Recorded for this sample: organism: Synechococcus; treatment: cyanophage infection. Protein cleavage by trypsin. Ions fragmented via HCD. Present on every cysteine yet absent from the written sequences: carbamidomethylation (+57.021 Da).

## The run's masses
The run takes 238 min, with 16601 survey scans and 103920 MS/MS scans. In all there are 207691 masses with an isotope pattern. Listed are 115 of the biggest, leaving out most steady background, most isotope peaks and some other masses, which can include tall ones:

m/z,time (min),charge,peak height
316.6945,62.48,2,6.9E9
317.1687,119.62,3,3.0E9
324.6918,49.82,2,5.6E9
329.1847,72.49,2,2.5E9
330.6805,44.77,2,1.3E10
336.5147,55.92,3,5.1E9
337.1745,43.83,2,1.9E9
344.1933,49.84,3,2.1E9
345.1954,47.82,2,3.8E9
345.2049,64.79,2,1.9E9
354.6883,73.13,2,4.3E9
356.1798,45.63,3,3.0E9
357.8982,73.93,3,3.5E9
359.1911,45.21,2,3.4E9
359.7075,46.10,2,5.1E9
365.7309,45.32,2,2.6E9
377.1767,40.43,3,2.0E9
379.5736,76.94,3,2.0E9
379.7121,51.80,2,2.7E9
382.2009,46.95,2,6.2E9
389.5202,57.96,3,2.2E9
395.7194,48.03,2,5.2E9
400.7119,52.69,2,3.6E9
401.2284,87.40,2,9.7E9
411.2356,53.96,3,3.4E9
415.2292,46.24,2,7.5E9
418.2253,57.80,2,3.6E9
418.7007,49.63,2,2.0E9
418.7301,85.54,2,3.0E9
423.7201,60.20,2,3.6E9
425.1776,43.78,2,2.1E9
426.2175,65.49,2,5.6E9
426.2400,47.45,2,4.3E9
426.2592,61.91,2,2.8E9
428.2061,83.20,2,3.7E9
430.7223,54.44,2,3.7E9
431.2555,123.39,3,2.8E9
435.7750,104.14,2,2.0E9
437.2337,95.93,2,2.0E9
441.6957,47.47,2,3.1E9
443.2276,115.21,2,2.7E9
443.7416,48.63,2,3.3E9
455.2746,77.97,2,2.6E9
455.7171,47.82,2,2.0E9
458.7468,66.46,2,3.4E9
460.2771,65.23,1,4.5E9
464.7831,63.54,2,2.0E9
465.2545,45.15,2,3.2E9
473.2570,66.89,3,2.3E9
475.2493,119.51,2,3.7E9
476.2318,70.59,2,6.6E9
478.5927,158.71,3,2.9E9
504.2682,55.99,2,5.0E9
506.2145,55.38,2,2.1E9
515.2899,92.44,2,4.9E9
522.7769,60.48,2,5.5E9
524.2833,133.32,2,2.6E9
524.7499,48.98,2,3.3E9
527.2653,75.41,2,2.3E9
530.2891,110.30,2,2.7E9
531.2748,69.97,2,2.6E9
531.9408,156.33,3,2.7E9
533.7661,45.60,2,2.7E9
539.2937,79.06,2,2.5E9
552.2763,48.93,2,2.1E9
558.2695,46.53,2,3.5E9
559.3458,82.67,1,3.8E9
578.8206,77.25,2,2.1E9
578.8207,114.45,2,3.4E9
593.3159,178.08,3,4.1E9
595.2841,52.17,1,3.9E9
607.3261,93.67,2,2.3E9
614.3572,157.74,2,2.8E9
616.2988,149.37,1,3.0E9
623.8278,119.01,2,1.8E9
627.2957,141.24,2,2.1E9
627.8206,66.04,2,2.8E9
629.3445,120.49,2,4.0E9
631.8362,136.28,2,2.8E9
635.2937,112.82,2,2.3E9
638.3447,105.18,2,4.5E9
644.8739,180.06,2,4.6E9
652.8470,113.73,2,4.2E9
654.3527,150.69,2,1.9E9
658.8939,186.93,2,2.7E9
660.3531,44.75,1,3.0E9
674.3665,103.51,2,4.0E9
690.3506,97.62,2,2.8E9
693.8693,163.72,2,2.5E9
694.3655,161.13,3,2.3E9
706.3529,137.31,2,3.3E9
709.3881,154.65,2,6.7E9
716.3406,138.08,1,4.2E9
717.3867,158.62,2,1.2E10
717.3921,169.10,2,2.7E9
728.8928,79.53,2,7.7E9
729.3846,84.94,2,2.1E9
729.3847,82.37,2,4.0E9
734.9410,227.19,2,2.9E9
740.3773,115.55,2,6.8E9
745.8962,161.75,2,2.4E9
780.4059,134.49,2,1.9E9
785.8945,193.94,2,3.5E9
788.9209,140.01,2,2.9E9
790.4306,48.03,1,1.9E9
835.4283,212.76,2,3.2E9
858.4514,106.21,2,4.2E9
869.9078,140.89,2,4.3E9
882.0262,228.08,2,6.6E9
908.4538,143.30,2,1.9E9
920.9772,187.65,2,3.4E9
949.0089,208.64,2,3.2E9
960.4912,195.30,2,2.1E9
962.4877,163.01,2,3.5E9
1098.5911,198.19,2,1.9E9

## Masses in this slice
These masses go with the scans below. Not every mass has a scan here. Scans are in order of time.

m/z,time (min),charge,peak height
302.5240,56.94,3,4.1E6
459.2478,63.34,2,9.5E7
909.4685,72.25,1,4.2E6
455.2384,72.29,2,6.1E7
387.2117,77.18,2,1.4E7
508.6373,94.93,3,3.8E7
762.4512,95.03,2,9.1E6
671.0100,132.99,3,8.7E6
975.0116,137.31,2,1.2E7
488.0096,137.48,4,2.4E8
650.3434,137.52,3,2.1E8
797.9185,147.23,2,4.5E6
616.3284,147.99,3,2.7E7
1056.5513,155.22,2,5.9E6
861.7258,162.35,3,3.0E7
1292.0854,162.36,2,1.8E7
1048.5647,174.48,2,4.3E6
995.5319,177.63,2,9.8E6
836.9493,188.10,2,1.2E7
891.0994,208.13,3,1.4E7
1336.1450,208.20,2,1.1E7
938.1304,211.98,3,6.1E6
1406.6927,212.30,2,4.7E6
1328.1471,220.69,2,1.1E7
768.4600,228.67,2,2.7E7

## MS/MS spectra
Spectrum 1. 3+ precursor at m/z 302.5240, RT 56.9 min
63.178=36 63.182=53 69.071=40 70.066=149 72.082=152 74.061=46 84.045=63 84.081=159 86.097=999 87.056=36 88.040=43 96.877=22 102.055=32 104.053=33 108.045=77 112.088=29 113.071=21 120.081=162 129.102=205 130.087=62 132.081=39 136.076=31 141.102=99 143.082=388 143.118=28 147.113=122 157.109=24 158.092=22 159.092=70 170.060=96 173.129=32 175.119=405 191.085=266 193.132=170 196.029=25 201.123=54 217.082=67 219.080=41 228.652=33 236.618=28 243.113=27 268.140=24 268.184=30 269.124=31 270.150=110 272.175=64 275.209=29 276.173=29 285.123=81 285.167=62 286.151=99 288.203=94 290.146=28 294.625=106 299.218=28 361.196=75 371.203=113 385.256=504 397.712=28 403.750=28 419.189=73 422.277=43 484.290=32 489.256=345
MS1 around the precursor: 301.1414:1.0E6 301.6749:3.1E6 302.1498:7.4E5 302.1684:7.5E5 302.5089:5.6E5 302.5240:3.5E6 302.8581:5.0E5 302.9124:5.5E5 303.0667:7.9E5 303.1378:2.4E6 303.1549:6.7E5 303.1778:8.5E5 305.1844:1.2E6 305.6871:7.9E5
Fragment matches: imm. L/I (86.097); y1-H2O+ (129.102); b2-NH3++ (120.081); imm. K-NH3 (84.081); imm. V (72.082); y1+ (147.113); b3+ (371.203); y1-NH3+ (130.087); y1++ (74.061); y3+ (422.277); imm. D (88.040); b4+ (484.290); y4++ (268.184); imm. R-NH3 (112.088); y2+ (275.209); y6++ (403.750)
Peptide candidates:
  VRDLFKK [0.99]

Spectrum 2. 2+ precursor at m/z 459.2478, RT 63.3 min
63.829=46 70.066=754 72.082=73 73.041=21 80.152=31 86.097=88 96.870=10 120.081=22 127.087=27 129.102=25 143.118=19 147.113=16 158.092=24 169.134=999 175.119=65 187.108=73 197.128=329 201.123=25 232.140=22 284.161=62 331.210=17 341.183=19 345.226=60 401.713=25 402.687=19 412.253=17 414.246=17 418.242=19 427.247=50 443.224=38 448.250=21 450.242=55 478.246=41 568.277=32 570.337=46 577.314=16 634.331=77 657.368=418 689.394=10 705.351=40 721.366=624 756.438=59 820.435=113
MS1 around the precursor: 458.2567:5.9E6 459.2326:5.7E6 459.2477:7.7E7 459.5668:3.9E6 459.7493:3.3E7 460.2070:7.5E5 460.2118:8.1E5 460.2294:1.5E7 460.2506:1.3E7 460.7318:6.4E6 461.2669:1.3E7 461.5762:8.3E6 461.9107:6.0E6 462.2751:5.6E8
Fragment matches: a2+ (169.134); imm. P (70.066); y7+ (721.366); y7-CH4SO+ (657.368); b2+ (197.128); y8+ (820.435); y6+ (634.331); int VS (187.108); imm. V (72.082); y1+ (175.119); b3+ (284.161); y8-CH4SO+ (756.438); precursor-H2O++ (450.242); precursor-CH4SO++ (427.247); y6-CH4SO+ (570.337); y4+ (478.246); y8-H2O++ (401.713); y1-NH3+ (158.092); y2+ (232.140); b4+ (341.183); y3+ (331.210); y4-CH4SO+ (414.246); y5+ (577.314)
Peptide candidates:
  PVSGVM[Oxidation]VGR [0.99]

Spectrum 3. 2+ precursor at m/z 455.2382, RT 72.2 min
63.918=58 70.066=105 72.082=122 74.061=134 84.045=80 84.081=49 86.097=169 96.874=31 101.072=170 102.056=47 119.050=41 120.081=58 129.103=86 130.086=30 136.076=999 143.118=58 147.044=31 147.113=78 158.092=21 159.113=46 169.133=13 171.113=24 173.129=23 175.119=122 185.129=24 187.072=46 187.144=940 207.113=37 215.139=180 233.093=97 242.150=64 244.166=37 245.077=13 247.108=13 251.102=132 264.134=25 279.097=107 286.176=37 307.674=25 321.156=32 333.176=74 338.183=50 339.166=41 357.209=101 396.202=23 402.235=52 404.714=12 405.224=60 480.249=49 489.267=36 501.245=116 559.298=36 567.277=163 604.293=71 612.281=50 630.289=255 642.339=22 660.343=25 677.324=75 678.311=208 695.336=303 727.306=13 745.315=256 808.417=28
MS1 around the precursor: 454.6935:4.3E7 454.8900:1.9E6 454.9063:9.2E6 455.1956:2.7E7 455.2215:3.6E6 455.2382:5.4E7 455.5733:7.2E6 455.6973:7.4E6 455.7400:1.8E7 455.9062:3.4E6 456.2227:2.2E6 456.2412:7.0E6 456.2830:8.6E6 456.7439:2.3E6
Fragment matches: a2+ (187.144); y6+ (695.336); y6-NH3+ (678.311); b2+ (215.139); imm. Q (101.072); imm. L/I (86.097); y5+ (567.277); a1+ (74.061); y1-H2O+ (129.103); imm. E-H2O (84.045); y1+ (147.113); y6-H2O+ (677.324); y3+ (333.176); imm. F (120.081); imm. K-NH3 (84.081); y4+ (480.249); imm. E (102.056); y6-H2O++ (339.166); y1-NH3+ (130.086); y7+ (808.417); y7-NH3++ (396.202); y7++ (404.714)
Peptide candidates:
  TLQSFGEK [0.99]

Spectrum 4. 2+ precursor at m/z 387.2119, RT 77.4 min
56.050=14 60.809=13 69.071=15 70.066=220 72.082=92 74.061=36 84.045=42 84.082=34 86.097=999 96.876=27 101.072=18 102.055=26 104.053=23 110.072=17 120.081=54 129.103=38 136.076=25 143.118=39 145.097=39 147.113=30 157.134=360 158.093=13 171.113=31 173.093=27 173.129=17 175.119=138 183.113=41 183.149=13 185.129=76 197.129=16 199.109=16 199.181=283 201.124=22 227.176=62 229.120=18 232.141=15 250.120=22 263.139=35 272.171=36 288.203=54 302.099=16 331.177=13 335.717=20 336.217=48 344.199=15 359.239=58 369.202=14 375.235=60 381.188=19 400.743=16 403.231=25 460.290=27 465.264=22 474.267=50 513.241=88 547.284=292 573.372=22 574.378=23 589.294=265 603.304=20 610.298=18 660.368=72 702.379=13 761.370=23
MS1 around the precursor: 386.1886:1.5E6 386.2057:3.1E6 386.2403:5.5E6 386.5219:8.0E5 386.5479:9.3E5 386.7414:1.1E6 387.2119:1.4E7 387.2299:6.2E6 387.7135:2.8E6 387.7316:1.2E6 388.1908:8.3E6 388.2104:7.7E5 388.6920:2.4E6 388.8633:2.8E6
Fragment matches: imm. L/I (86.097); a2+ (157.134); y5+ (589.294); y1+ (175.119); b2+ (185.129); y3+ (359.239); y2+ (288.203); y4+ (474.267); int ID-CO (201.124); int ID (229.120); int DDA (302.099); y6+ (702.379); y1-NH3+ (158.093)
Peptide candidates:
  AIDDALR [0.99]

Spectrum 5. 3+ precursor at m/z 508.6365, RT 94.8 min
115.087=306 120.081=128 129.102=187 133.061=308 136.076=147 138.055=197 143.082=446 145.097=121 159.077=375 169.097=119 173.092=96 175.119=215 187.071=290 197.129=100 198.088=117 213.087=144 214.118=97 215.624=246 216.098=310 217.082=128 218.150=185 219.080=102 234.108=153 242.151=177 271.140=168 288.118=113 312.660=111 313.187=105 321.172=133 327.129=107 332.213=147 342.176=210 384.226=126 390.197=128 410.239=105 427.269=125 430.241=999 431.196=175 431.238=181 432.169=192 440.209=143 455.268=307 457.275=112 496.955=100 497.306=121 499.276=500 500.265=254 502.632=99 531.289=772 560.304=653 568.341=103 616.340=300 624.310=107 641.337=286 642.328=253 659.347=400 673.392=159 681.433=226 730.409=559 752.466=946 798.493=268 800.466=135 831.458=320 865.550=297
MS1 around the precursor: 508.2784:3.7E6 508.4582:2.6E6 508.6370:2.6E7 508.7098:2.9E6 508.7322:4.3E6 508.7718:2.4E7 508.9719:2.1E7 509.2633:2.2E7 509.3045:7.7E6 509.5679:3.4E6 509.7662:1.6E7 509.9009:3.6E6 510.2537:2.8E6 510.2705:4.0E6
Fragment matches: y4+ (430.241); b8+ (752.466); y5+ (531.289); y6+ (659.347); b9+ (865.550); y6-H2O+ (641.337); y4++ (215.624); b7+ (681.433); y1+ (175.119); int GAL (242.151); b7-H2O++ (332.213); y6-H2O++ (321.172); b10++ (497.306); int ALQ (313.187); precursor-H2O+++ (502.632)
Peptide candidates:
  KPVVVTGALQTPTGR [0.90]

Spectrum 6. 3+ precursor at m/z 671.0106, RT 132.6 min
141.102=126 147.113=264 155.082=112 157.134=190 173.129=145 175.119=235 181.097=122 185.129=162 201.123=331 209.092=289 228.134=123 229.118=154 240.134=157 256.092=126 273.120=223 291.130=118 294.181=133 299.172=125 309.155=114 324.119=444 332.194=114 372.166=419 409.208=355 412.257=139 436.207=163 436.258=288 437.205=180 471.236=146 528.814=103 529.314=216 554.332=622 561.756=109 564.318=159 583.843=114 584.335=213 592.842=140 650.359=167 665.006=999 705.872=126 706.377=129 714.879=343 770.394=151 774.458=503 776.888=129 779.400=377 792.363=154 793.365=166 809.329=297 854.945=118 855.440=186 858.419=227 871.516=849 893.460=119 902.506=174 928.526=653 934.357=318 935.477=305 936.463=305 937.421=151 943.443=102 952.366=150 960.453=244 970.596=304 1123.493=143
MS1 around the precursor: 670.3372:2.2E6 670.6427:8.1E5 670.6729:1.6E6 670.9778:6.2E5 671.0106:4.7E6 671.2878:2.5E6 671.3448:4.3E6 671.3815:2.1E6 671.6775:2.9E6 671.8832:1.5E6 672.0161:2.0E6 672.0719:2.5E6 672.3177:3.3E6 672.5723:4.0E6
Fragment matches: precursor-H2O+++ (665.006); y8+ (871.516); y9+ (928.526); y7+ (774.458); b3-NH3+ (324.119); y14++ (779.400); y13++ (714.879); int DL-CO (201.123); b7-H2O+ (809.329); b2-NH3+ (209.092); y8++ (436.258); y1+ (147.113); y11-NH3++ (584.335); int IA-CO (157.134); b4-NH3+ (437.205); y12++ (650.359); int IA (185.129); y5+ (564.318); int DL (229.118); y14-H2O++ (770.394); b10-NH3+ (1123.493); y11++ (592.842); y2+ (294.181); y13-H2O++ isotope (706.377); y13-H2O++ (705.872); y16++ (893.460); int GP (155.082); b10-H2O++ (561.756); y10++ (528.814)
Peptide candidates:
  QPDLEEDQKGPPIAQAFK [0.99]

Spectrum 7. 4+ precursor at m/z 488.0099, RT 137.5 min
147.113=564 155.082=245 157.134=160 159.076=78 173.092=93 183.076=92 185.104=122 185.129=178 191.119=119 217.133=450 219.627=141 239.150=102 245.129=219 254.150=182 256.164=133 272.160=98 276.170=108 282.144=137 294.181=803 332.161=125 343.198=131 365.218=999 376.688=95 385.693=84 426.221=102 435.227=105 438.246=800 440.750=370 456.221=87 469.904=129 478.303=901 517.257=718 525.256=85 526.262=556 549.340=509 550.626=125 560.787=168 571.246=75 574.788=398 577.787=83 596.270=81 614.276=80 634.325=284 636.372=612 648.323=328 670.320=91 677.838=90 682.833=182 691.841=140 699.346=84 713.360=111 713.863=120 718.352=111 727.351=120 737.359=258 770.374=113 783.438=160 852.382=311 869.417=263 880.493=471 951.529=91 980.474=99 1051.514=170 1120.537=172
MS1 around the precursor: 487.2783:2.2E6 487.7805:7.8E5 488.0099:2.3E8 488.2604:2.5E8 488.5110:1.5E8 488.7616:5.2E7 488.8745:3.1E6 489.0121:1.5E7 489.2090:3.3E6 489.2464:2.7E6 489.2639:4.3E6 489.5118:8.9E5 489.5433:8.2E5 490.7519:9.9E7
Fragment matches: y3+ (365.218); y4+ (478.303); y2+ (294.181); b4-H2O+ (438.246); y6+ (636.372); y1+ (147.113); b10-H2O++ (526.262); y5+ (549.340); y8+ (880.493); int PF-CO (217.133); b11-H2O++ (574.788); y8++ (440.750); b12-H2O++ (648.323); b8-H2O+ (852.382); b7-H2O+ (737.359); int PF (245.129); int AL (185.129); b10-H2O+ (1051.514); y7+ (783.438); int AL-CO (157.134); b4-H2O++ (219.627); b13-H2O++ (691.841); b3-H2O+ (282.144); int ALA (256.164); int SALA (343.198); int PFS (332.161); y15+++ (550.626); b14-H2O++ (727.351); y2-H2O+ (276.170); b9-H2O+ (980.474); a3+ (272.160); a2+ (173.092); b2-H2O+ (183.076); y9+ (951.529); int RPSD (456.221); int PSDDKA (614.276); int SA (159.076)
Peptide candidates:
  EAVRPSDDKAPFSALAFK [0.99]

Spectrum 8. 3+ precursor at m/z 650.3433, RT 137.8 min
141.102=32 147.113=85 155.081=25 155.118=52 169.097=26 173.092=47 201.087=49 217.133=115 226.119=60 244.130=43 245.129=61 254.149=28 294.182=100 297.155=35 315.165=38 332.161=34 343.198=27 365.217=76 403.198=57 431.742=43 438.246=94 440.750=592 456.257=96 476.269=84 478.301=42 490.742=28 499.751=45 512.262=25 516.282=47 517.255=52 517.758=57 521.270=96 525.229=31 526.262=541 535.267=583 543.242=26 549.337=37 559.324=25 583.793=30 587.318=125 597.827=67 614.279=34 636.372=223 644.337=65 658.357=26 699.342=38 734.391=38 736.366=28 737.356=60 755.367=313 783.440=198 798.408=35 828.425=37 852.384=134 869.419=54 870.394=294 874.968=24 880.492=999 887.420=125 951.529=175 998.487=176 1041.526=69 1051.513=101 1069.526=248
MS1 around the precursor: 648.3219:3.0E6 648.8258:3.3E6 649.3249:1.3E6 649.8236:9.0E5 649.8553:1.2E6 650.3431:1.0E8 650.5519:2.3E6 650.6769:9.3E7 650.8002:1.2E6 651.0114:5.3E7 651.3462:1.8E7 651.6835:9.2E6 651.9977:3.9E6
The same neutral mass as scan 7, at another charge and at about the same time. Recurring here: scan 7's y3+, y4+, y5+, y6+, y7+, y8+, y8++ and y9+.
Fragment matches: y8+ (880.492); y8++ (440.750); b10++ (535.267); b10-H2O++ (526.262); b7+ (755.367); b8+ (870.394); b10+ (1069.526); y6+ (636.372); y7+ (783.440); b9+ (998.487); y9+ (951.529); b8-H2O+ (852.384); int PFSALA (587.318); int PF-CO (217.133); b10-H2O+ (1051.513); y2+ (294.182); b4+ (456.257); b4-H2O+ (438.246); y1+ (147.113); y9++ (476.269); y3+ (365.217); a10+ (1041.526); y11++ (597.827); precursor-H2O+++ (644.337); int PF (245.129); b7-H2O+ (737.356); int APFS (403.198); b2+ (201.087); a2+ (173.092); int PFSAL (516.282); b9++ (499.751); y8-H2O++ (431.742); int DK (244.130); y4+ (478.301); int DKA (315.165); y5+ (549.337); b16++ (828.425); int PFS (332.161); int PSDDKA (614.279); int AP-CO (141.102); b11++ (583.793); b9-H2O++ (490.742); b14++ (736.366); int SALA (343.198); int PSDDK (543.242); int AP (169.097); y16++ (874.968)
Peptide candidates:
  EAVRPSDDKAPFSALAFK [0.99]

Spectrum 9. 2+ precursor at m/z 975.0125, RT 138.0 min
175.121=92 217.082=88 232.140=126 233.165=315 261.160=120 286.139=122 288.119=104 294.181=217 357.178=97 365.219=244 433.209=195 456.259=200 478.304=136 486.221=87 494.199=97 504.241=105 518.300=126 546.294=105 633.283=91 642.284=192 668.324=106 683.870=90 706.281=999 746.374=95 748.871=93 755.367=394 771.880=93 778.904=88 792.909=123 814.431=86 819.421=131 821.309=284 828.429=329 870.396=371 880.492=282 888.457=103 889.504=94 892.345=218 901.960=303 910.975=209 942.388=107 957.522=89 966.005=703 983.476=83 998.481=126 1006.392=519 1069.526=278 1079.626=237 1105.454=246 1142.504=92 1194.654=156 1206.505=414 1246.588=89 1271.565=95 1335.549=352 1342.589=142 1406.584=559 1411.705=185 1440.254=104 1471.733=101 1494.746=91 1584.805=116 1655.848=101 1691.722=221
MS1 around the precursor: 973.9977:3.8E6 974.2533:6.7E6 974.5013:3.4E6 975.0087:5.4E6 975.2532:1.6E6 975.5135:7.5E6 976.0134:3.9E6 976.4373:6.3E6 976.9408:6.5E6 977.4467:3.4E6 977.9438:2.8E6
The same neutral mass as scan 7, at another charge and at about the same time. Recurring here: scan 7's y2+, y3+, y4+ and y8+.
Fragment matches: precursor-H2O++ (966.005); b7+ (755.367); b8+ (870.396); b16++ (828.429); b17++ (901.960); y8+ (880.492); b10+ (1069.526); y3+ (365.219); y10+ (1079.626); y2+ (294.181); b4+ (456.259); y11+ (1194.654); y4+ (478.304); b16-H2O++ (819.421); b9+ (998.481); b15++ (792.909); b15+ (1584.805); b16+ (1655.848); b14+ (1471.733)
Peptide candidates:
  EAVRPSDDKAPFSALAFK [0.99]

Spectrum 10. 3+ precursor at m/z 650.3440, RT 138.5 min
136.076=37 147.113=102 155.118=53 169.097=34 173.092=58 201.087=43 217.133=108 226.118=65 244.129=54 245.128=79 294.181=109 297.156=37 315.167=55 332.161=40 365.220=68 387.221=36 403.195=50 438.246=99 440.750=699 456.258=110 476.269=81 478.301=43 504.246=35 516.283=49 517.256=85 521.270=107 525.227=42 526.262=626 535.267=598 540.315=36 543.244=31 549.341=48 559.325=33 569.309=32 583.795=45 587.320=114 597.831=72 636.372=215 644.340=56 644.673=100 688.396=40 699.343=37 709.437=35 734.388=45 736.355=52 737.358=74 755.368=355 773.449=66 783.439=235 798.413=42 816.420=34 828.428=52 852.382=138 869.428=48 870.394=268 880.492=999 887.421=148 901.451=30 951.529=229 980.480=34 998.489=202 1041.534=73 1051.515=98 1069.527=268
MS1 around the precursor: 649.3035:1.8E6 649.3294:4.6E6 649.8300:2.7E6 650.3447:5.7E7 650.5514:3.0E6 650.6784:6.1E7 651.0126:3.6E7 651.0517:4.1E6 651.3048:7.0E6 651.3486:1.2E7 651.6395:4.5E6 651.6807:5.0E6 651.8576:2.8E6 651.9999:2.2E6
Same neutral mass as scan 9, in a different charge state. Shared peaks include scan 9's b8+, b9+, b10+, b16++, y2+, y3+, y4+ and y8+.
Fragment matches: y8+ (880.492); y8++ (440.750); b10-H2O++ (526.262); b10++ (535.267); b7+ (755.368); b10+ (1069.527); b8+ (870.394); y7+ (783.439); y9+ (951.529); y6+ (636.372); b9+ (998.489); b8-H2O+ (852.382); int PFSALA (587.320); b4+ (456.258); y2+ (294.181); int PF-CO (217.133); y1+ (147.113); precursor-NH3+++ (644.673); b4-H2O+ (438.246); b10-H2O+ (1051.515); y9++ (476.269); int PF (245.128); b7-H2O+ (737.358); a10+ (1041.534); y11++ (597.831); y3+ (365.220); a2+ (173.092); precursor-H2O+++ (644.340); int DKA (315.167); int DK (244.129); b14++ (736.355); b16++ (828.428); int APFS (403.195); int PFSAL (516.283); y5+ (549.341); b11++ (583.795); y4+ (478.301); b2+ (201.087); int PFS (332.161); y10++ (540.315); int AP (169.097); b9-H2O+ (980.480); int PSDDK (543.244)
Peptide candidates:
  EAVRPSDDKAPFSALAFK [0.99]

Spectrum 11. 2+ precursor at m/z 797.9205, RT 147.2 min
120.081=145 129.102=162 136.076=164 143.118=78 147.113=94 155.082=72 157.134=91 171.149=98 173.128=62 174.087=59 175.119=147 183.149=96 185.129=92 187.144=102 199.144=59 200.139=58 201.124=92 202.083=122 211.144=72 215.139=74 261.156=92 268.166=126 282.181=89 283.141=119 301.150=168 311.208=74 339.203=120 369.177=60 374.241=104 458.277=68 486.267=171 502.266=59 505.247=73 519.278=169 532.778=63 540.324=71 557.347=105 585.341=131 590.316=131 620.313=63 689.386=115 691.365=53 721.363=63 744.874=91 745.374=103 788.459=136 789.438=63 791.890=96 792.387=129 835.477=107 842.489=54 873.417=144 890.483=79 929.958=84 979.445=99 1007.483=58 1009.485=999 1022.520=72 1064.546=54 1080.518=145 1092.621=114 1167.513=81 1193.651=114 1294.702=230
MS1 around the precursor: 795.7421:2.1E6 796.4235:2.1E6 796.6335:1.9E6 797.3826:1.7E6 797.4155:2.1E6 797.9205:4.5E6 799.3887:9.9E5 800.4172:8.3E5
Fragment matches: y12+ (1294.702); b3+ (301.150); imm. Y (136.076); y1-H2O+ (129.102); b2+ (202.083); b3-H2O+ (283.141); y11+ (1193.651); y7+ (835.477); y3+ (374.241); y1+ (147.113); y2+ (261.156); a2+ (174.087)
Peptide candidates:
  NSVTTGSIYQAVINK [0.90]

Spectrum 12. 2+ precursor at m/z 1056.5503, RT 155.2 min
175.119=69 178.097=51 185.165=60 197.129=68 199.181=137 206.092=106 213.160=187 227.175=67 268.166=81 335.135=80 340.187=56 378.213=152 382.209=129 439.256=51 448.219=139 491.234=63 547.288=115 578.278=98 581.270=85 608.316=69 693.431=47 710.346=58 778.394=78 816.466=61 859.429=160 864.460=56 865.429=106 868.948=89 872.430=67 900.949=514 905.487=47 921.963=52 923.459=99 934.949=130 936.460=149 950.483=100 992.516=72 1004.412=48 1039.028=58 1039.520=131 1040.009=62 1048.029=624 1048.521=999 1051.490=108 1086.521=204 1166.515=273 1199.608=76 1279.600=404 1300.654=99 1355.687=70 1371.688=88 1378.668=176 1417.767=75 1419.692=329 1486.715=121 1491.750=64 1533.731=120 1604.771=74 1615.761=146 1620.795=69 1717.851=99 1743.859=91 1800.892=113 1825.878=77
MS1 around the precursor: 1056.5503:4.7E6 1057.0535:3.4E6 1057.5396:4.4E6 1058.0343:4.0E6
Fragment matches: y17++ (900.949); y13+ (1419.692); b2+ (213.160); int PVAN (382.209); y14+ (1533.731); y17+ (1800.892); y18++ (950.483); y17-CH4SO++ (868.948); y5+ (581.270); int PVA (268.166); y15+ (1604.771); y9+ (992.516); y13-CH4SO+ (1355.687); y1+ (175.119); a2+ (185.165); y13++ (710.346); y8+ (864.460); b7+ (693.431)
Peptide candidates:
  IVVPVANPSNEQGLITM[Oxidation]ASR [0.85]
  anything else [0.15]

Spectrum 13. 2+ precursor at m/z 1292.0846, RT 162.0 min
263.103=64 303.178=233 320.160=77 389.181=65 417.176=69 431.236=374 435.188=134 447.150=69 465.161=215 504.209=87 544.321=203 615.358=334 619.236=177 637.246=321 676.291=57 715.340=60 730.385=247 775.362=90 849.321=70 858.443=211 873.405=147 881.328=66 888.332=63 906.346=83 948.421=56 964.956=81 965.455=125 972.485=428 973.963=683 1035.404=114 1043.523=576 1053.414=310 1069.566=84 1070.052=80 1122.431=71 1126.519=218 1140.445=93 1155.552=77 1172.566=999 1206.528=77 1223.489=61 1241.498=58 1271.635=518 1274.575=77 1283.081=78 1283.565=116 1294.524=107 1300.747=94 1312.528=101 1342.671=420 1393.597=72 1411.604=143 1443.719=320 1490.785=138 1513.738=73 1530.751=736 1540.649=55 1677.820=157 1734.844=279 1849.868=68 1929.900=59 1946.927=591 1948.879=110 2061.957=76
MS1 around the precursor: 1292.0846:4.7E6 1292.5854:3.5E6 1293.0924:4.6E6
Fragment matches: y10+ (1172.566); y14+ (1530.751); y18++ (973.963); y18+ (1946.927); y9+ (1043.523); y11+ (1271.635); y8+ (972.485); y12+ (1342.671); y3+ (431.236); y5+ (615.358); b6+ (637.246); y13+ (1443.719); b10+ (1053.414); y16+ (1734.844); y6+ (730.385); y2+ (303.178); int FDSD (465.161); y7+ (858.443); y4+ (544.321); b6-H2O+ (619.236); y15+ (1677.820); b14+ (1411.604); b4+ (435.188); y18-NH3++ (965.455); precursor-NH3++ (1283.565); b10-H2O+ (1035.404); b13-H2O+ (1294.524); b13+ (1312.528); b11+ (1140.445); b5-H2O+ (504.209); b9+ (906.346); y18-H2O++ (964.956); precursor-H2O++ (1283.081); b3+ (320.160); y19+ (2061.957); y14-NH3+ (1513.738); b14-H2O+ (1393.597); b11-H2O+ (1122.431); b8+ (849.321); b4-H2O+ (417.176); y17+ (1849.868); int FD (263.103); b9-H2O+ (888.332); b12-H2O+ (1223.489); y18-NH3+ (1929.900); b12+ (1241.498); b15+ (1540.649)
Peptide candidates:
  TAFDSDPDGFSTAVEANQDALQQR [0.99]

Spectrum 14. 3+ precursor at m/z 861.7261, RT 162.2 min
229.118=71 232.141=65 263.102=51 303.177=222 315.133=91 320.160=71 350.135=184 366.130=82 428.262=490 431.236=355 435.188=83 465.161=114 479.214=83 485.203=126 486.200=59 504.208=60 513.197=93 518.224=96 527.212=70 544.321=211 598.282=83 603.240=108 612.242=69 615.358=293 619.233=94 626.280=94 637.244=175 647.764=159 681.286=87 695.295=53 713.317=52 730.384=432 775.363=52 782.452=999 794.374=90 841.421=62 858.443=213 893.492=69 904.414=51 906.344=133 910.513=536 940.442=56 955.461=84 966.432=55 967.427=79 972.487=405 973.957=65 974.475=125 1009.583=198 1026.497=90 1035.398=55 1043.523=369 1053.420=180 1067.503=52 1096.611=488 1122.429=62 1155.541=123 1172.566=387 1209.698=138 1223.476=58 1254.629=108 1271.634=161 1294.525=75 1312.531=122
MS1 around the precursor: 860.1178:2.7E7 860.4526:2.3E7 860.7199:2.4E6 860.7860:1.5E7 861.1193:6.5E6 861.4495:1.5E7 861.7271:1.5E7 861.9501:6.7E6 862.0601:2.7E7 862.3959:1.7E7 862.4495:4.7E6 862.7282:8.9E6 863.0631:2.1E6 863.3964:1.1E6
Same neutral mass as scan 13, in a different charge state and at about the same time. The peaks in common include that scan's y5+, y6+, y7+, y8+, y9+, y10+, y11+ and y18++.
Fragment matches: y6+ (730.384); y8+ (972.487); y10+ (1172.566); y9+ (1043.523); y3+ (431.236); y5+ (615.358); y2+ (303.177); y7+ (858.443); y4+ (544.321); int FDS (350.135); b10+ (1053.420); b6+ (637.244); y11+ (1271.634); b9+ (906.344); y10-NH3+ (1155.541); b13+ (1312.531); int FDSD (465.161); b6-H2O+ (619.233); int EAN (315.133); y9-NH3+ (1026.497); y8-NH3+ (955.461); b4+ (435.188); b13-H2O+ (1294.525); int VE (229.118); b3+ (320.160); y18++ (973.957); y7-NH3+ (841.421); b11-H2O+ (1122.429); b5-H2O+ (504.208); b12-H2O+ (1223.476); b10-H2O+ (1035.398); int FD (263.102)
Peptide candidates:
  TAFDSDPDGFSTAVEANQDALQQR [0.99]

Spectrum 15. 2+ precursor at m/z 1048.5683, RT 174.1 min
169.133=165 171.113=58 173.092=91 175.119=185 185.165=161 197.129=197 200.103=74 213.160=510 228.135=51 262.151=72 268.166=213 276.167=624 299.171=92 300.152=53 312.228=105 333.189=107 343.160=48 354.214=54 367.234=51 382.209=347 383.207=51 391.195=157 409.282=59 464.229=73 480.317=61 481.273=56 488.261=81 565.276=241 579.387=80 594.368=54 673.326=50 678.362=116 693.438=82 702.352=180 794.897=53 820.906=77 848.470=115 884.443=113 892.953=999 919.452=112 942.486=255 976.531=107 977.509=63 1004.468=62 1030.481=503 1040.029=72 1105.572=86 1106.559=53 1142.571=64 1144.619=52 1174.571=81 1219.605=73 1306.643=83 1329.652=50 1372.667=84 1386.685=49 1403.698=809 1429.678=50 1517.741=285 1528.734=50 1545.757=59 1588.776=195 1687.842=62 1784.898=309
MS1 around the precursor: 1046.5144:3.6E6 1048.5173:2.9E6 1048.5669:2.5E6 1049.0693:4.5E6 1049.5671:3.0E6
Against scan 12, this peptide measures about 15.96 Da lighter. Recurring here: that scan's b2+ and y1+. Moved by the same mass, divided by the ion's charge: that scan's y9+ to 976.531, y13+ to 1403.698, y13++ to 702.352, y14+ to 1517.741, y15+ to 1588.776.
Fragment matches: y17++ (892.953); y13+ (1403.698); b2+ (213.160); int PVAN (382.209); y17+ (1784.898); y14+ (1517.741); y18++ (942.486); y5+ (565.276); int PVA (268.166); int VP (197.129); y15+ (1588.776); y1+ (175.119); y13++ (702.352); int VP-CO (169.133); a2+ (185.165); y6+ (678.362); y8+ (848.470); y17-NH3++ (884.443); y9+ (976.531); y3+ (333.189); b3+ (312.228); int QGL (299.171); y10+ (1105.572); y12+ (1306.643); b6+ (579.387); y4+ (464.229); y11+ (1219.605); y2+ (262.151); y16+ (1687.842); b4+ (409.282); int VA (171.113); y15++ (794.897); int VPVA (367.234)
Peptide candidates:
  IVVPVANPSNEQGLITMASR [0.99]

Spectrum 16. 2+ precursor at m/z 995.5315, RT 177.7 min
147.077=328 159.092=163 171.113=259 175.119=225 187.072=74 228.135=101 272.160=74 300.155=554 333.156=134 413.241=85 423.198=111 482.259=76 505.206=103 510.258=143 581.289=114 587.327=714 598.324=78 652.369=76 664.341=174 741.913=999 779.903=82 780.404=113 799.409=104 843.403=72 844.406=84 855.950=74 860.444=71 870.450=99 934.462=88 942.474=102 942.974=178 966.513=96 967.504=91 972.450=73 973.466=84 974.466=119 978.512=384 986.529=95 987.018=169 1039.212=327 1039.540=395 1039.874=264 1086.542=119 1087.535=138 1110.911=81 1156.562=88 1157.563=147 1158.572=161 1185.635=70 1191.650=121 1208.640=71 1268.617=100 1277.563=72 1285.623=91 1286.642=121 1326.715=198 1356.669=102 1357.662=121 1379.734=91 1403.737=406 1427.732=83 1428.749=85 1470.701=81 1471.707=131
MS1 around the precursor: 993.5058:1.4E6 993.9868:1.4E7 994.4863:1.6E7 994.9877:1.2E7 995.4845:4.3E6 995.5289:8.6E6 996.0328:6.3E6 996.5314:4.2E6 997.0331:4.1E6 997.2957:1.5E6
Fragment matches: y13++ (741.913); y5+ (587.327); b13+ (1403.737); y1+ (175.119); y12+ (1326.715); b6+ (664.341); precursor-NH3++ (987.018); b11+ (1191.650); y7+ (799.409); y8+ (870.450); precursor-H2O++ (986.529)
Peptide candidates:
  [Gln->pyro-Glu]-QLPADRPVLFAPDQNLGR [0.90]

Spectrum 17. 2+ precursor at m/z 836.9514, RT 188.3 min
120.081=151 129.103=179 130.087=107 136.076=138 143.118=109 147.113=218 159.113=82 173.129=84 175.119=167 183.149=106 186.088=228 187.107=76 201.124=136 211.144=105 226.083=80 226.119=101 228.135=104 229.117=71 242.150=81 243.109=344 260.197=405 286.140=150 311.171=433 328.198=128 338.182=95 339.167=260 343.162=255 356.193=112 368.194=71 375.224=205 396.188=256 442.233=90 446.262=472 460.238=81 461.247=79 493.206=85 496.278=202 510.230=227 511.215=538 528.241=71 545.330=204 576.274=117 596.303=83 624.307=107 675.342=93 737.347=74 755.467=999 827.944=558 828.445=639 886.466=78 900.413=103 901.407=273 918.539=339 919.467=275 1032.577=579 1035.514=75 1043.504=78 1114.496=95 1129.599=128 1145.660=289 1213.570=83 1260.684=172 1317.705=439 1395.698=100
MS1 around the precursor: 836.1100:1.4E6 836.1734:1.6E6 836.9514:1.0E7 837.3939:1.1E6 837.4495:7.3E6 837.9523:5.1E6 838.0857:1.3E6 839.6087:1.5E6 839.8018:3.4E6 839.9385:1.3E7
Fragment matches: y7+ (755.467); precursor-H2O++ isotope (828.445); y9+ (1032.577); precursor-H2O++ (827.944); b6-NH3+ (511.215); y4+ (446.262); y12+ (1317.705); y2+ (260.197); b3+ (243.109); y8+ (918.539); y10+ (1145.660); b9-NH3+ (901.407); b4-NH3+ (339.167); b5-NH3+ (396.188); int DIN (343.162); b2+ (186.088); b6-H2O+ (510.230); y1+ (147.113); y3+ (375.224); y5+ (545.330); int PLVAD (496.278); y1-H2O+ (129.103); y11+ (1260.684); int LGD (286.140); imm. Y (136.076); int DI-CO (201.124); a4+ (328.198); b4+ (356.193); y1-NH3+ (130.087); int PL-CO (183.149); int PL (211.144); int IN (228.135); b14-H2O+ (1395.698); b4-H2O+ (338.182); b3-NH3+ (226.083); b6+ (528.241); int DI (229.117)
Peptide candidates:
  QGGLGDINYPLVADLK [0.99]

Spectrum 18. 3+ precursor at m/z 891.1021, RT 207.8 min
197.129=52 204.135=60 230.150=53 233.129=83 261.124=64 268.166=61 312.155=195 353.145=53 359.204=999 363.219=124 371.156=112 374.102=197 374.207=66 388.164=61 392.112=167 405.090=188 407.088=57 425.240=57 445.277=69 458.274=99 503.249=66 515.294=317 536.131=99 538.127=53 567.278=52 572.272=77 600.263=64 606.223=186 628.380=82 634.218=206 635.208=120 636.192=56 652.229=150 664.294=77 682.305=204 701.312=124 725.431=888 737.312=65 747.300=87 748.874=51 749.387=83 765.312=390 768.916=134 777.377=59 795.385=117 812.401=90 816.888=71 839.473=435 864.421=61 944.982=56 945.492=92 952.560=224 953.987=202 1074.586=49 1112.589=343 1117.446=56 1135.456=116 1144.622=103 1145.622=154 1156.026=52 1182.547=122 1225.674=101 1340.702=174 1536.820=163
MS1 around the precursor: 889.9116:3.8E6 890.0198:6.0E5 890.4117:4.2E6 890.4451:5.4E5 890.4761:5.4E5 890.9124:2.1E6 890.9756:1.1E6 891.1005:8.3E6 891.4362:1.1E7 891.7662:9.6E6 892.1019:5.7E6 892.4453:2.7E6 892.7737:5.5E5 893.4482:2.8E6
Fragment matches: y3+ (359.204); y7+ (725.431); y8+ (839.473); b6+ (765.312); y10+ (1112.589); y5+ (515.294); y9+ (952.560); b5-H2O+ (634.218); y18++ (953.987); b3-H2O+ (374.102); int PVD (312.155); y12+ (1340.702); b3+ (392.112); y14+ (1536.820); b5+ (652.229); y14++ (768.916); b6-CH4SO+ (701.312); y7++ (363.219); b10+ (1135.456); int PDGT (371.156); y11+ (1225.674); y4+ (458.274); y18-H2O++ isotope (945.492); b6-H2O+ (747.300); int PY-CO (233.129); y6+ (628.380); int PYL (374.207); int PY (261.124); int PLG (268.166); int CLN (388.164); int PVDI (425.240); y18-H2O++ (944.982); b10-H2O+ (1117.446); int PDGTPV (567.278); int PV (197.129)
Peptide candidates:
  EDM[Oxidation]PYLPDGTPVDICLNPLGVPSR [0.99]

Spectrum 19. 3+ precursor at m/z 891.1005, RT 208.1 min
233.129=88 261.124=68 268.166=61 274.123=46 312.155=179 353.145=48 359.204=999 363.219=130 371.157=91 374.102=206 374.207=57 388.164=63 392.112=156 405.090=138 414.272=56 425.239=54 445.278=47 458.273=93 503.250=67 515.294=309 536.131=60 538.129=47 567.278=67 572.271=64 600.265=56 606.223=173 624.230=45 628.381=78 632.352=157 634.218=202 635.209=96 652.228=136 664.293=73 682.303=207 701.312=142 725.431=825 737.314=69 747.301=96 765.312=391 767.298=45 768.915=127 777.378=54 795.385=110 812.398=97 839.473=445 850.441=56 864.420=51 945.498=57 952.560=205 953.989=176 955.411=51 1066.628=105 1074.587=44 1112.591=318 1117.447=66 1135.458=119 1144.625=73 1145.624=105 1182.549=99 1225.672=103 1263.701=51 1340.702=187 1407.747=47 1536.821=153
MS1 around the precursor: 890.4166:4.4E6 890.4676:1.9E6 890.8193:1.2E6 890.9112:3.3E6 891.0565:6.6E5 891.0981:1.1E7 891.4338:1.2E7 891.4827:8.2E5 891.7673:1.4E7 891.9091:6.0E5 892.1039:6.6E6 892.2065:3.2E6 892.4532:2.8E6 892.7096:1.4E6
Same precursor as scan 18 and at about the same time. Shared peaks include scan 18's y8+, y9+, y10+, y11+, y12+, y14+, y14++ and y18++.
Fragment matches: y3+ (359.204); y7+ (725.431); y8+ (839.473); b6+ (765.312); y10+ (1112.591); y5+ (515.294); b3-H2O+ (374.102); y9+ (952.560); b5-H2O+ (634.218); y12+ (1340.702); int PVD (312.155); y18++ (953.989); b3+ (392.112); y14+ (1536.821); b6-CH4SO+ (701.312); b5+ (652.228); y7++ (363.219); y14++ (768.915); b10+ (1135.458); y11+ (1225.672); b6-H2O+ (747.301); y4+ (458.273); int PDGT (371.157); int PY-CO (233.129); y6+ (628.381); a6+ (737.314); int PY (261.124); int PDGTPV (567.278); b10-H2O+ (1117.447); int CLN (388.164); int PLG (268.166); int PYL (374.207); int PVDI (425.239); int IC (274.123); a5+ (624.230)
Peptide candidates:
  EDM[Oxidation]PYLPDGTPVDICLNPLGVPSR [0.99]

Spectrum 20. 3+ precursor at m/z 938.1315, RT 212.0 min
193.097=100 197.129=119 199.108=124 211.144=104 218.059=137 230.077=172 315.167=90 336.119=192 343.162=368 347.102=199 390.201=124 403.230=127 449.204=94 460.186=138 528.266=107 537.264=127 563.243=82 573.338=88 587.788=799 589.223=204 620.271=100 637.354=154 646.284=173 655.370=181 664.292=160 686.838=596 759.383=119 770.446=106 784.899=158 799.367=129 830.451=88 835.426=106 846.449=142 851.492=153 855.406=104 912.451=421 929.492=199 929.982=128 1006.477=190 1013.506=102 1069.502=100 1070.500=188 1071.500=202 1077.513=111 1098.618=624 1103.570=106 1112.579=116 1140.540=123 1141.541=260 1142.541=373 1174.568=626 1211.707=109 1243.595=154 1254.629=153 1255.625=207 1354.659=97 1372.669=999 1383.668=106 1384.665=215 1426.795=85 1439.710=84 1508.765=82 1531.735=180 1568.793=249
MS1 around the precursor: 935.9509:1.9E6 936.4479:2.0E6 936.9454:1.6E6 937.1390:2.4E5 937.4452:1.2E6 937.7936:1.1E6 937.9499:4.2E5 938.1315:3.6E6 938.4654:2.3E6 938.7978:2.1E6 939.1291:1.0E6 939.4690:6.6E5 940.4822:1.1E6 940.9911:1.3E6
Fragment matches: y12+ (1372.669); y10++ (587.788); y10+ (1174.568); y12++ (686.838); b8+ (912.451); b10+ (1142.541); y14+ (1568.793); b5+ (589.223); b3+ (347.102); y8+ (1006.477); int PLLTET (655.370); y14++ (784.899); b11+ (1243.595); y7+ (846.449); b4+ (460.186); b2+ (218.059); b7+ (799.367); y3+ (403.230); int TP (199.108); int PV (197.129); y9+ (1077.513); y20-NH3++ (1103.570); y15++ (835.426); int PL (211.144); b9+ (1013.506); y12-H2O+ (1354.659); y5+ (573.338); b13+ (1439.710)
Peptide candidates:
  GCELEPLLTETPVPTPACSWAVVER as its M+1 isotope [0.99]

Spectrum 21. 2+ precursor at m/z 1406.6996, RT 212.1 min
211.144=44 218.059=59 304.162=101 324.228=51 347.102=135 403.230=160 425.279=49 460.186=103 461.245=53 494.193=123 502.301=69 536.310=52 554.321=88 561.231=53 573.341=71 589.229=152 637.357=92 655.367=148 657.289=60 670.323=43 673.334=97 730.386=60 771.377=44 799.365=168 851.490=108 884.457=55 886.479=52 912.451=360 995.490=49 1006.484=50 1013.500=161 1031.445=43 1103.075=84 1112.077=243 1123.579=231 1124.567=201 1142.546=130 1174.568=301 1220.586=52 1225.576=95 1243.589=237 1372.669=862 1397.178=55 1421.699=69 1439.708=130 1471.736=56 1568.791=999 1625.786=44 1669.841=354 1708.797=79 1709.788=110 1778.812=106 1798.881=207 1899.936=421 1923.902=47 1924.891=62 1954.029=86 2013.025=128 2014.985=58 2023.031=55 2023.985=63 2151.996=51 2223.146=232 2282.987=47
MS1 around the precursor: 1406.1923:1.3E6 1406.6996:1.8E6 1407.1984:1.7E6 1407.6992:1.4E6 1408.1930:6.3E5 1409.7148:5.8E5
Fragment matches: y14+ (1568.791); y12+ (1372.669); y17+ (1899.936); b8+ (912.451); y15+ (1669.841); y10+ (1174.568); y20++ (1112.077); b11+ (1243.589); y20+ (2223.146); y16+ (1798.881); b7+ (799.365); b9+ (1013.500); y3+ (403.230); b5+ (589.229); int PLLTET (655.367); b3+ (347.102); b13+ (1439.708); b10+ (1142.546); y18+ (2013.025); b4+ (460.186); y2+ (304.162); b11-H2O+ (1225.576); int PLLTE (554.321); y20-H2O++ (1103.075); y5+ (573.341); y4+ (502.301); b13-H2O+ (1421.699); b2+ (218.059); y13+ (1471.736); precursor-H2O++ (1397.178); a8+ (884.457); a5+ (561.231); int PLL (324.228); y8+ (1006.484); int PLLT (425.279); b9-H2O+ (995.490); a7+ (771.377); int PL (211.144)
Peptide candidates:
  GCELEPLLTETPVPTPACSWAVVER as its M+1 isotope [0.99]

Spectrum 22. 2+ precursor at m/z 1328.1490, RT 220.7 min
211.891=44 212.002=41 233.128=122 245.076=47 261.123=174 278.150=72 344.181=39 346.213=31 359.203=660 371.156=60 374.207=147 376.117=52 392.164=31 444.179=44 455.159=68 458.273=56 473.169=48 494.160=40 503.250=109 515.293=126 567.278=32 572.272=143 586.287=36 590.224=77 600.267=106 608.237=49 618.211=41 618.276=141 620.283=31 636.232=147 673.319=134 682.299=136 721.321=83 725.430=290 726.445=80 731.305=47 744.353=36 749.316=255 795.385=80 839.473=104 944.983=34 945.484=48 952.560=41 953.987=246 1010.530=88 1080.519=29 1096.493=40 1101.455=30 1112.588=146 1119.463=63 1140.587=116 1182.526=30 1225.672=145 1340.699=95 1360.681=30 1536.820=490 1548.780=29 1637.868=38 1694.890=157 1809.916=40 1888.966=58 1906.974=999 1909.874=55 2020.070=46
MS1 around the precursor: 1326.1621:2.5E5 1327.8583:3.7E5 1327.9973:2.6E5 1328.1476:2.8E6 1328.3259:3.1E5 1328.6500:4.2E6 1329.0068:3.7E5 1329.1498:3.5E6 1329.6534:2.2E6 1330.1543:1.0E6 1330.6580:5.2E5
Against scan 19, this peptide measures about 16.00 Da lighter. Recurring here: scan 19's y7+, y8+, y9+, y10+, y11+, y12+, y14+ and y18++. Shifted by that mass: that scan's b3+ to 376.117, b5+ to 636.232, b6+ to 749.316, b10+ to 1119.463.
Fragment matches: y18+ (1906.974); y3+ (359.203); y14+ (1536.820); y7+ (725.430); b6+ (749.316); y18++ (953.987); int PY (261.123); y16+ (1694.890); int PYL (374.207); b5+ (636.232); y10+ (1112.588); y11+ (1225.672); y5+ (515.293); int PY-CO (233.128); y21++ (1140.587); y8+ (839.473); y12+ (1340.699); y19++ (1010.530); a6+ (721.321); b4-H2O+ (455.159); b10+ (1119.463); int PDGT (371.156); y18-H2O+ (1888.966); y4+ (458.273); b3+ (376.117); a5+ (608.237); y18-H2O++ isotope (945.484); b4+ (473.169); b6-H2O+ (731.305); b2+ (245.076); y19+ (2020.070); y9+ (952.560); y17+ (1809.916); y15+ (1637.868); int PYLPD (586.287); y18-H2O++ (944.983); int PDGTPV (567.278); int MPY (392.164); b10-H2O+ (1101.455)
Peptide candidates:
  EDMPYLPDGTPVDICLNPLGVPSR [0.99]

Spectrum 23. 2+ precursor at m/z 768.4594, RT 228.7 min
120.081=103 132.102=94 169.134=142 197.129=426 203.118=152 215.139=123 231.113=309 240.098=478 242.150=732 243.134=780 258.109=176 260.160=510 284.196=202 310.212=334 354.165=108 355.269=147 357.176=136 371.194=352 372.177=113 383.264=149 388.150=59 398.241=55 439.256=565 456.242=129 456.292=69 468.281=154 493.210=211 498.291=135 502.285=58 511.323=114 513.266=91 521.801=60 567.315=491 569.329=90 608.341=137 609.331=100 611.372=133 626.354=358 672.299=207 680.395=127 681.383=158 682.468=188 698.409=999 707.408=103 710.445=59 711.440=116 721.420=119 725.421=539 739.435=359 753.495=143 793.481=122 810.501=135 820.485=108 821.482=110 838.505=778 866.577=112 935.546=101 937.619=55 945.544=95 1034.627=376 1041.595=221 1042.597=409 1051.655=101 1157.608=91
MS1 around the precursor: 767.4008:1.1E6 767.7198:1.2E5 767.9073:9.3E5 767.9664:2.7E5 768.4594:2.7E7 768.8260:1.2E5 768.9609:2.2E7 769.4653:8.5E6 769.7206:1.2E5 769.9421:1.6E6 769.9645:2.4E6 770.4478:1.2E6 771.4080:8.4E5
Fragment matches: y6+ (698.409); y2-NH3+ (243.134); b8+ (838.505); y2-H2O+ (242.150); int PVLE (439.256); y2+ (260.160); int PVLEQ (567.315); int EQ-H2O (240.098); int VP (197.129); b10+ (1034.627); b7+ (739.435); b6+ (626.354); y3-H2O+ (371.194); int LVP (310.212); b3+ (284.196); int EQ (258.109); y6-NH3+ (681.383); b4+ (383.264); a4+ (355.269); int VP-CO (169.134); b6-H2O+ (608.341); int QDL (357.176); int LVQD (456.242); y6-H2O+ (680.395); b7-H2O+ (721.420); a7+ (711.440); b5+ (511.323); y3-NH3+ (372.177); b8-NH3+ (821.482); b8-H2O+ (820.485); b9+ (935.546); b6-NH3+ (609.331); y1+ (132.102); y4+ (502.285); int GLVQ (398.241)
Peptide candidates:
  IGLVQDLVPVLEQI [0.99]

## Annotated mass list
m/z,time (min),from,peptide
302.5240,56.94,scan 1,VRDLFKK
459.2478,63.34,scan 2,PVSGVM[Oxidation]VGR
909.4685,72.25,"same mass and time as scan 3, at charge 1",TLQSFGEK
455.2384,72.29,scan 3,TLQSFGEK
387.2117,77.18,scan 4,AIDDALR
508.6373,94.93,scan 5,KPVVVTGALQTPTGR
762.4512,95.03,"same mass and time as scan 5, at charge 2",KPVVVTGALQTPTGR
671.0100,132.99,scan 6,QPDLEEDQKGPPIAQAFK
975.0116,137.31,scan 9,EAVRPSDDKAPFSALAFK
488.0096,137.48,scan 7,EAVRPSDDKAPFSALAFK
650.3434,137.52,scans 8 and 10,EAVRPSDDKAPFSALAFK
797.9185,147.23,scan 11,NSVTTGSIYQAVINK
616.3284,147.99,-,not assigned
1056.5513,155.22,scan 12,IVVPVANPSNEQGLITM[Oxidation]ASR
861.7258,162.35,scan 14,TAFDSDPDGFSTAVEANQDALQQR
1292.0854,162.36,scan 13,TAFDSDPDGFSTAVEANQDALQQR
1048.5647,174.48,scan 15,IVVPVANPSNEQGLITMASR
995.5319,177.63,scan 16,[Gln->pyro-Glu]-QLPADRPVLFAPDQNLGR
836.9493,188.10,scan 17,QGGLGDINYPLVADLK
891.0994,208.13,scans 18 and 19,EDM[Oxidation]PYLPDGTPVDICLNPLGVPSR
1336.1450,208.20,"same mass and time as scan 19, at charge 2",EDM[Oxidation]PYLPDGTPVDICLNPLGVPSR
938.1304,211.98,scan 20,GCELEPLLTETPVPTPACSWAVVER as its M+1 isotope
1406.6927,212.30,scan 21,GCELEPLLTETPVPTPACSWAVVER as its M+1 isotope
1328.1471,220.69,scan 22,EDMPYLPDGTPVDICLNPLGVPSR
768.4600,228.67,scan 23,IGLVQDLVPVLEQI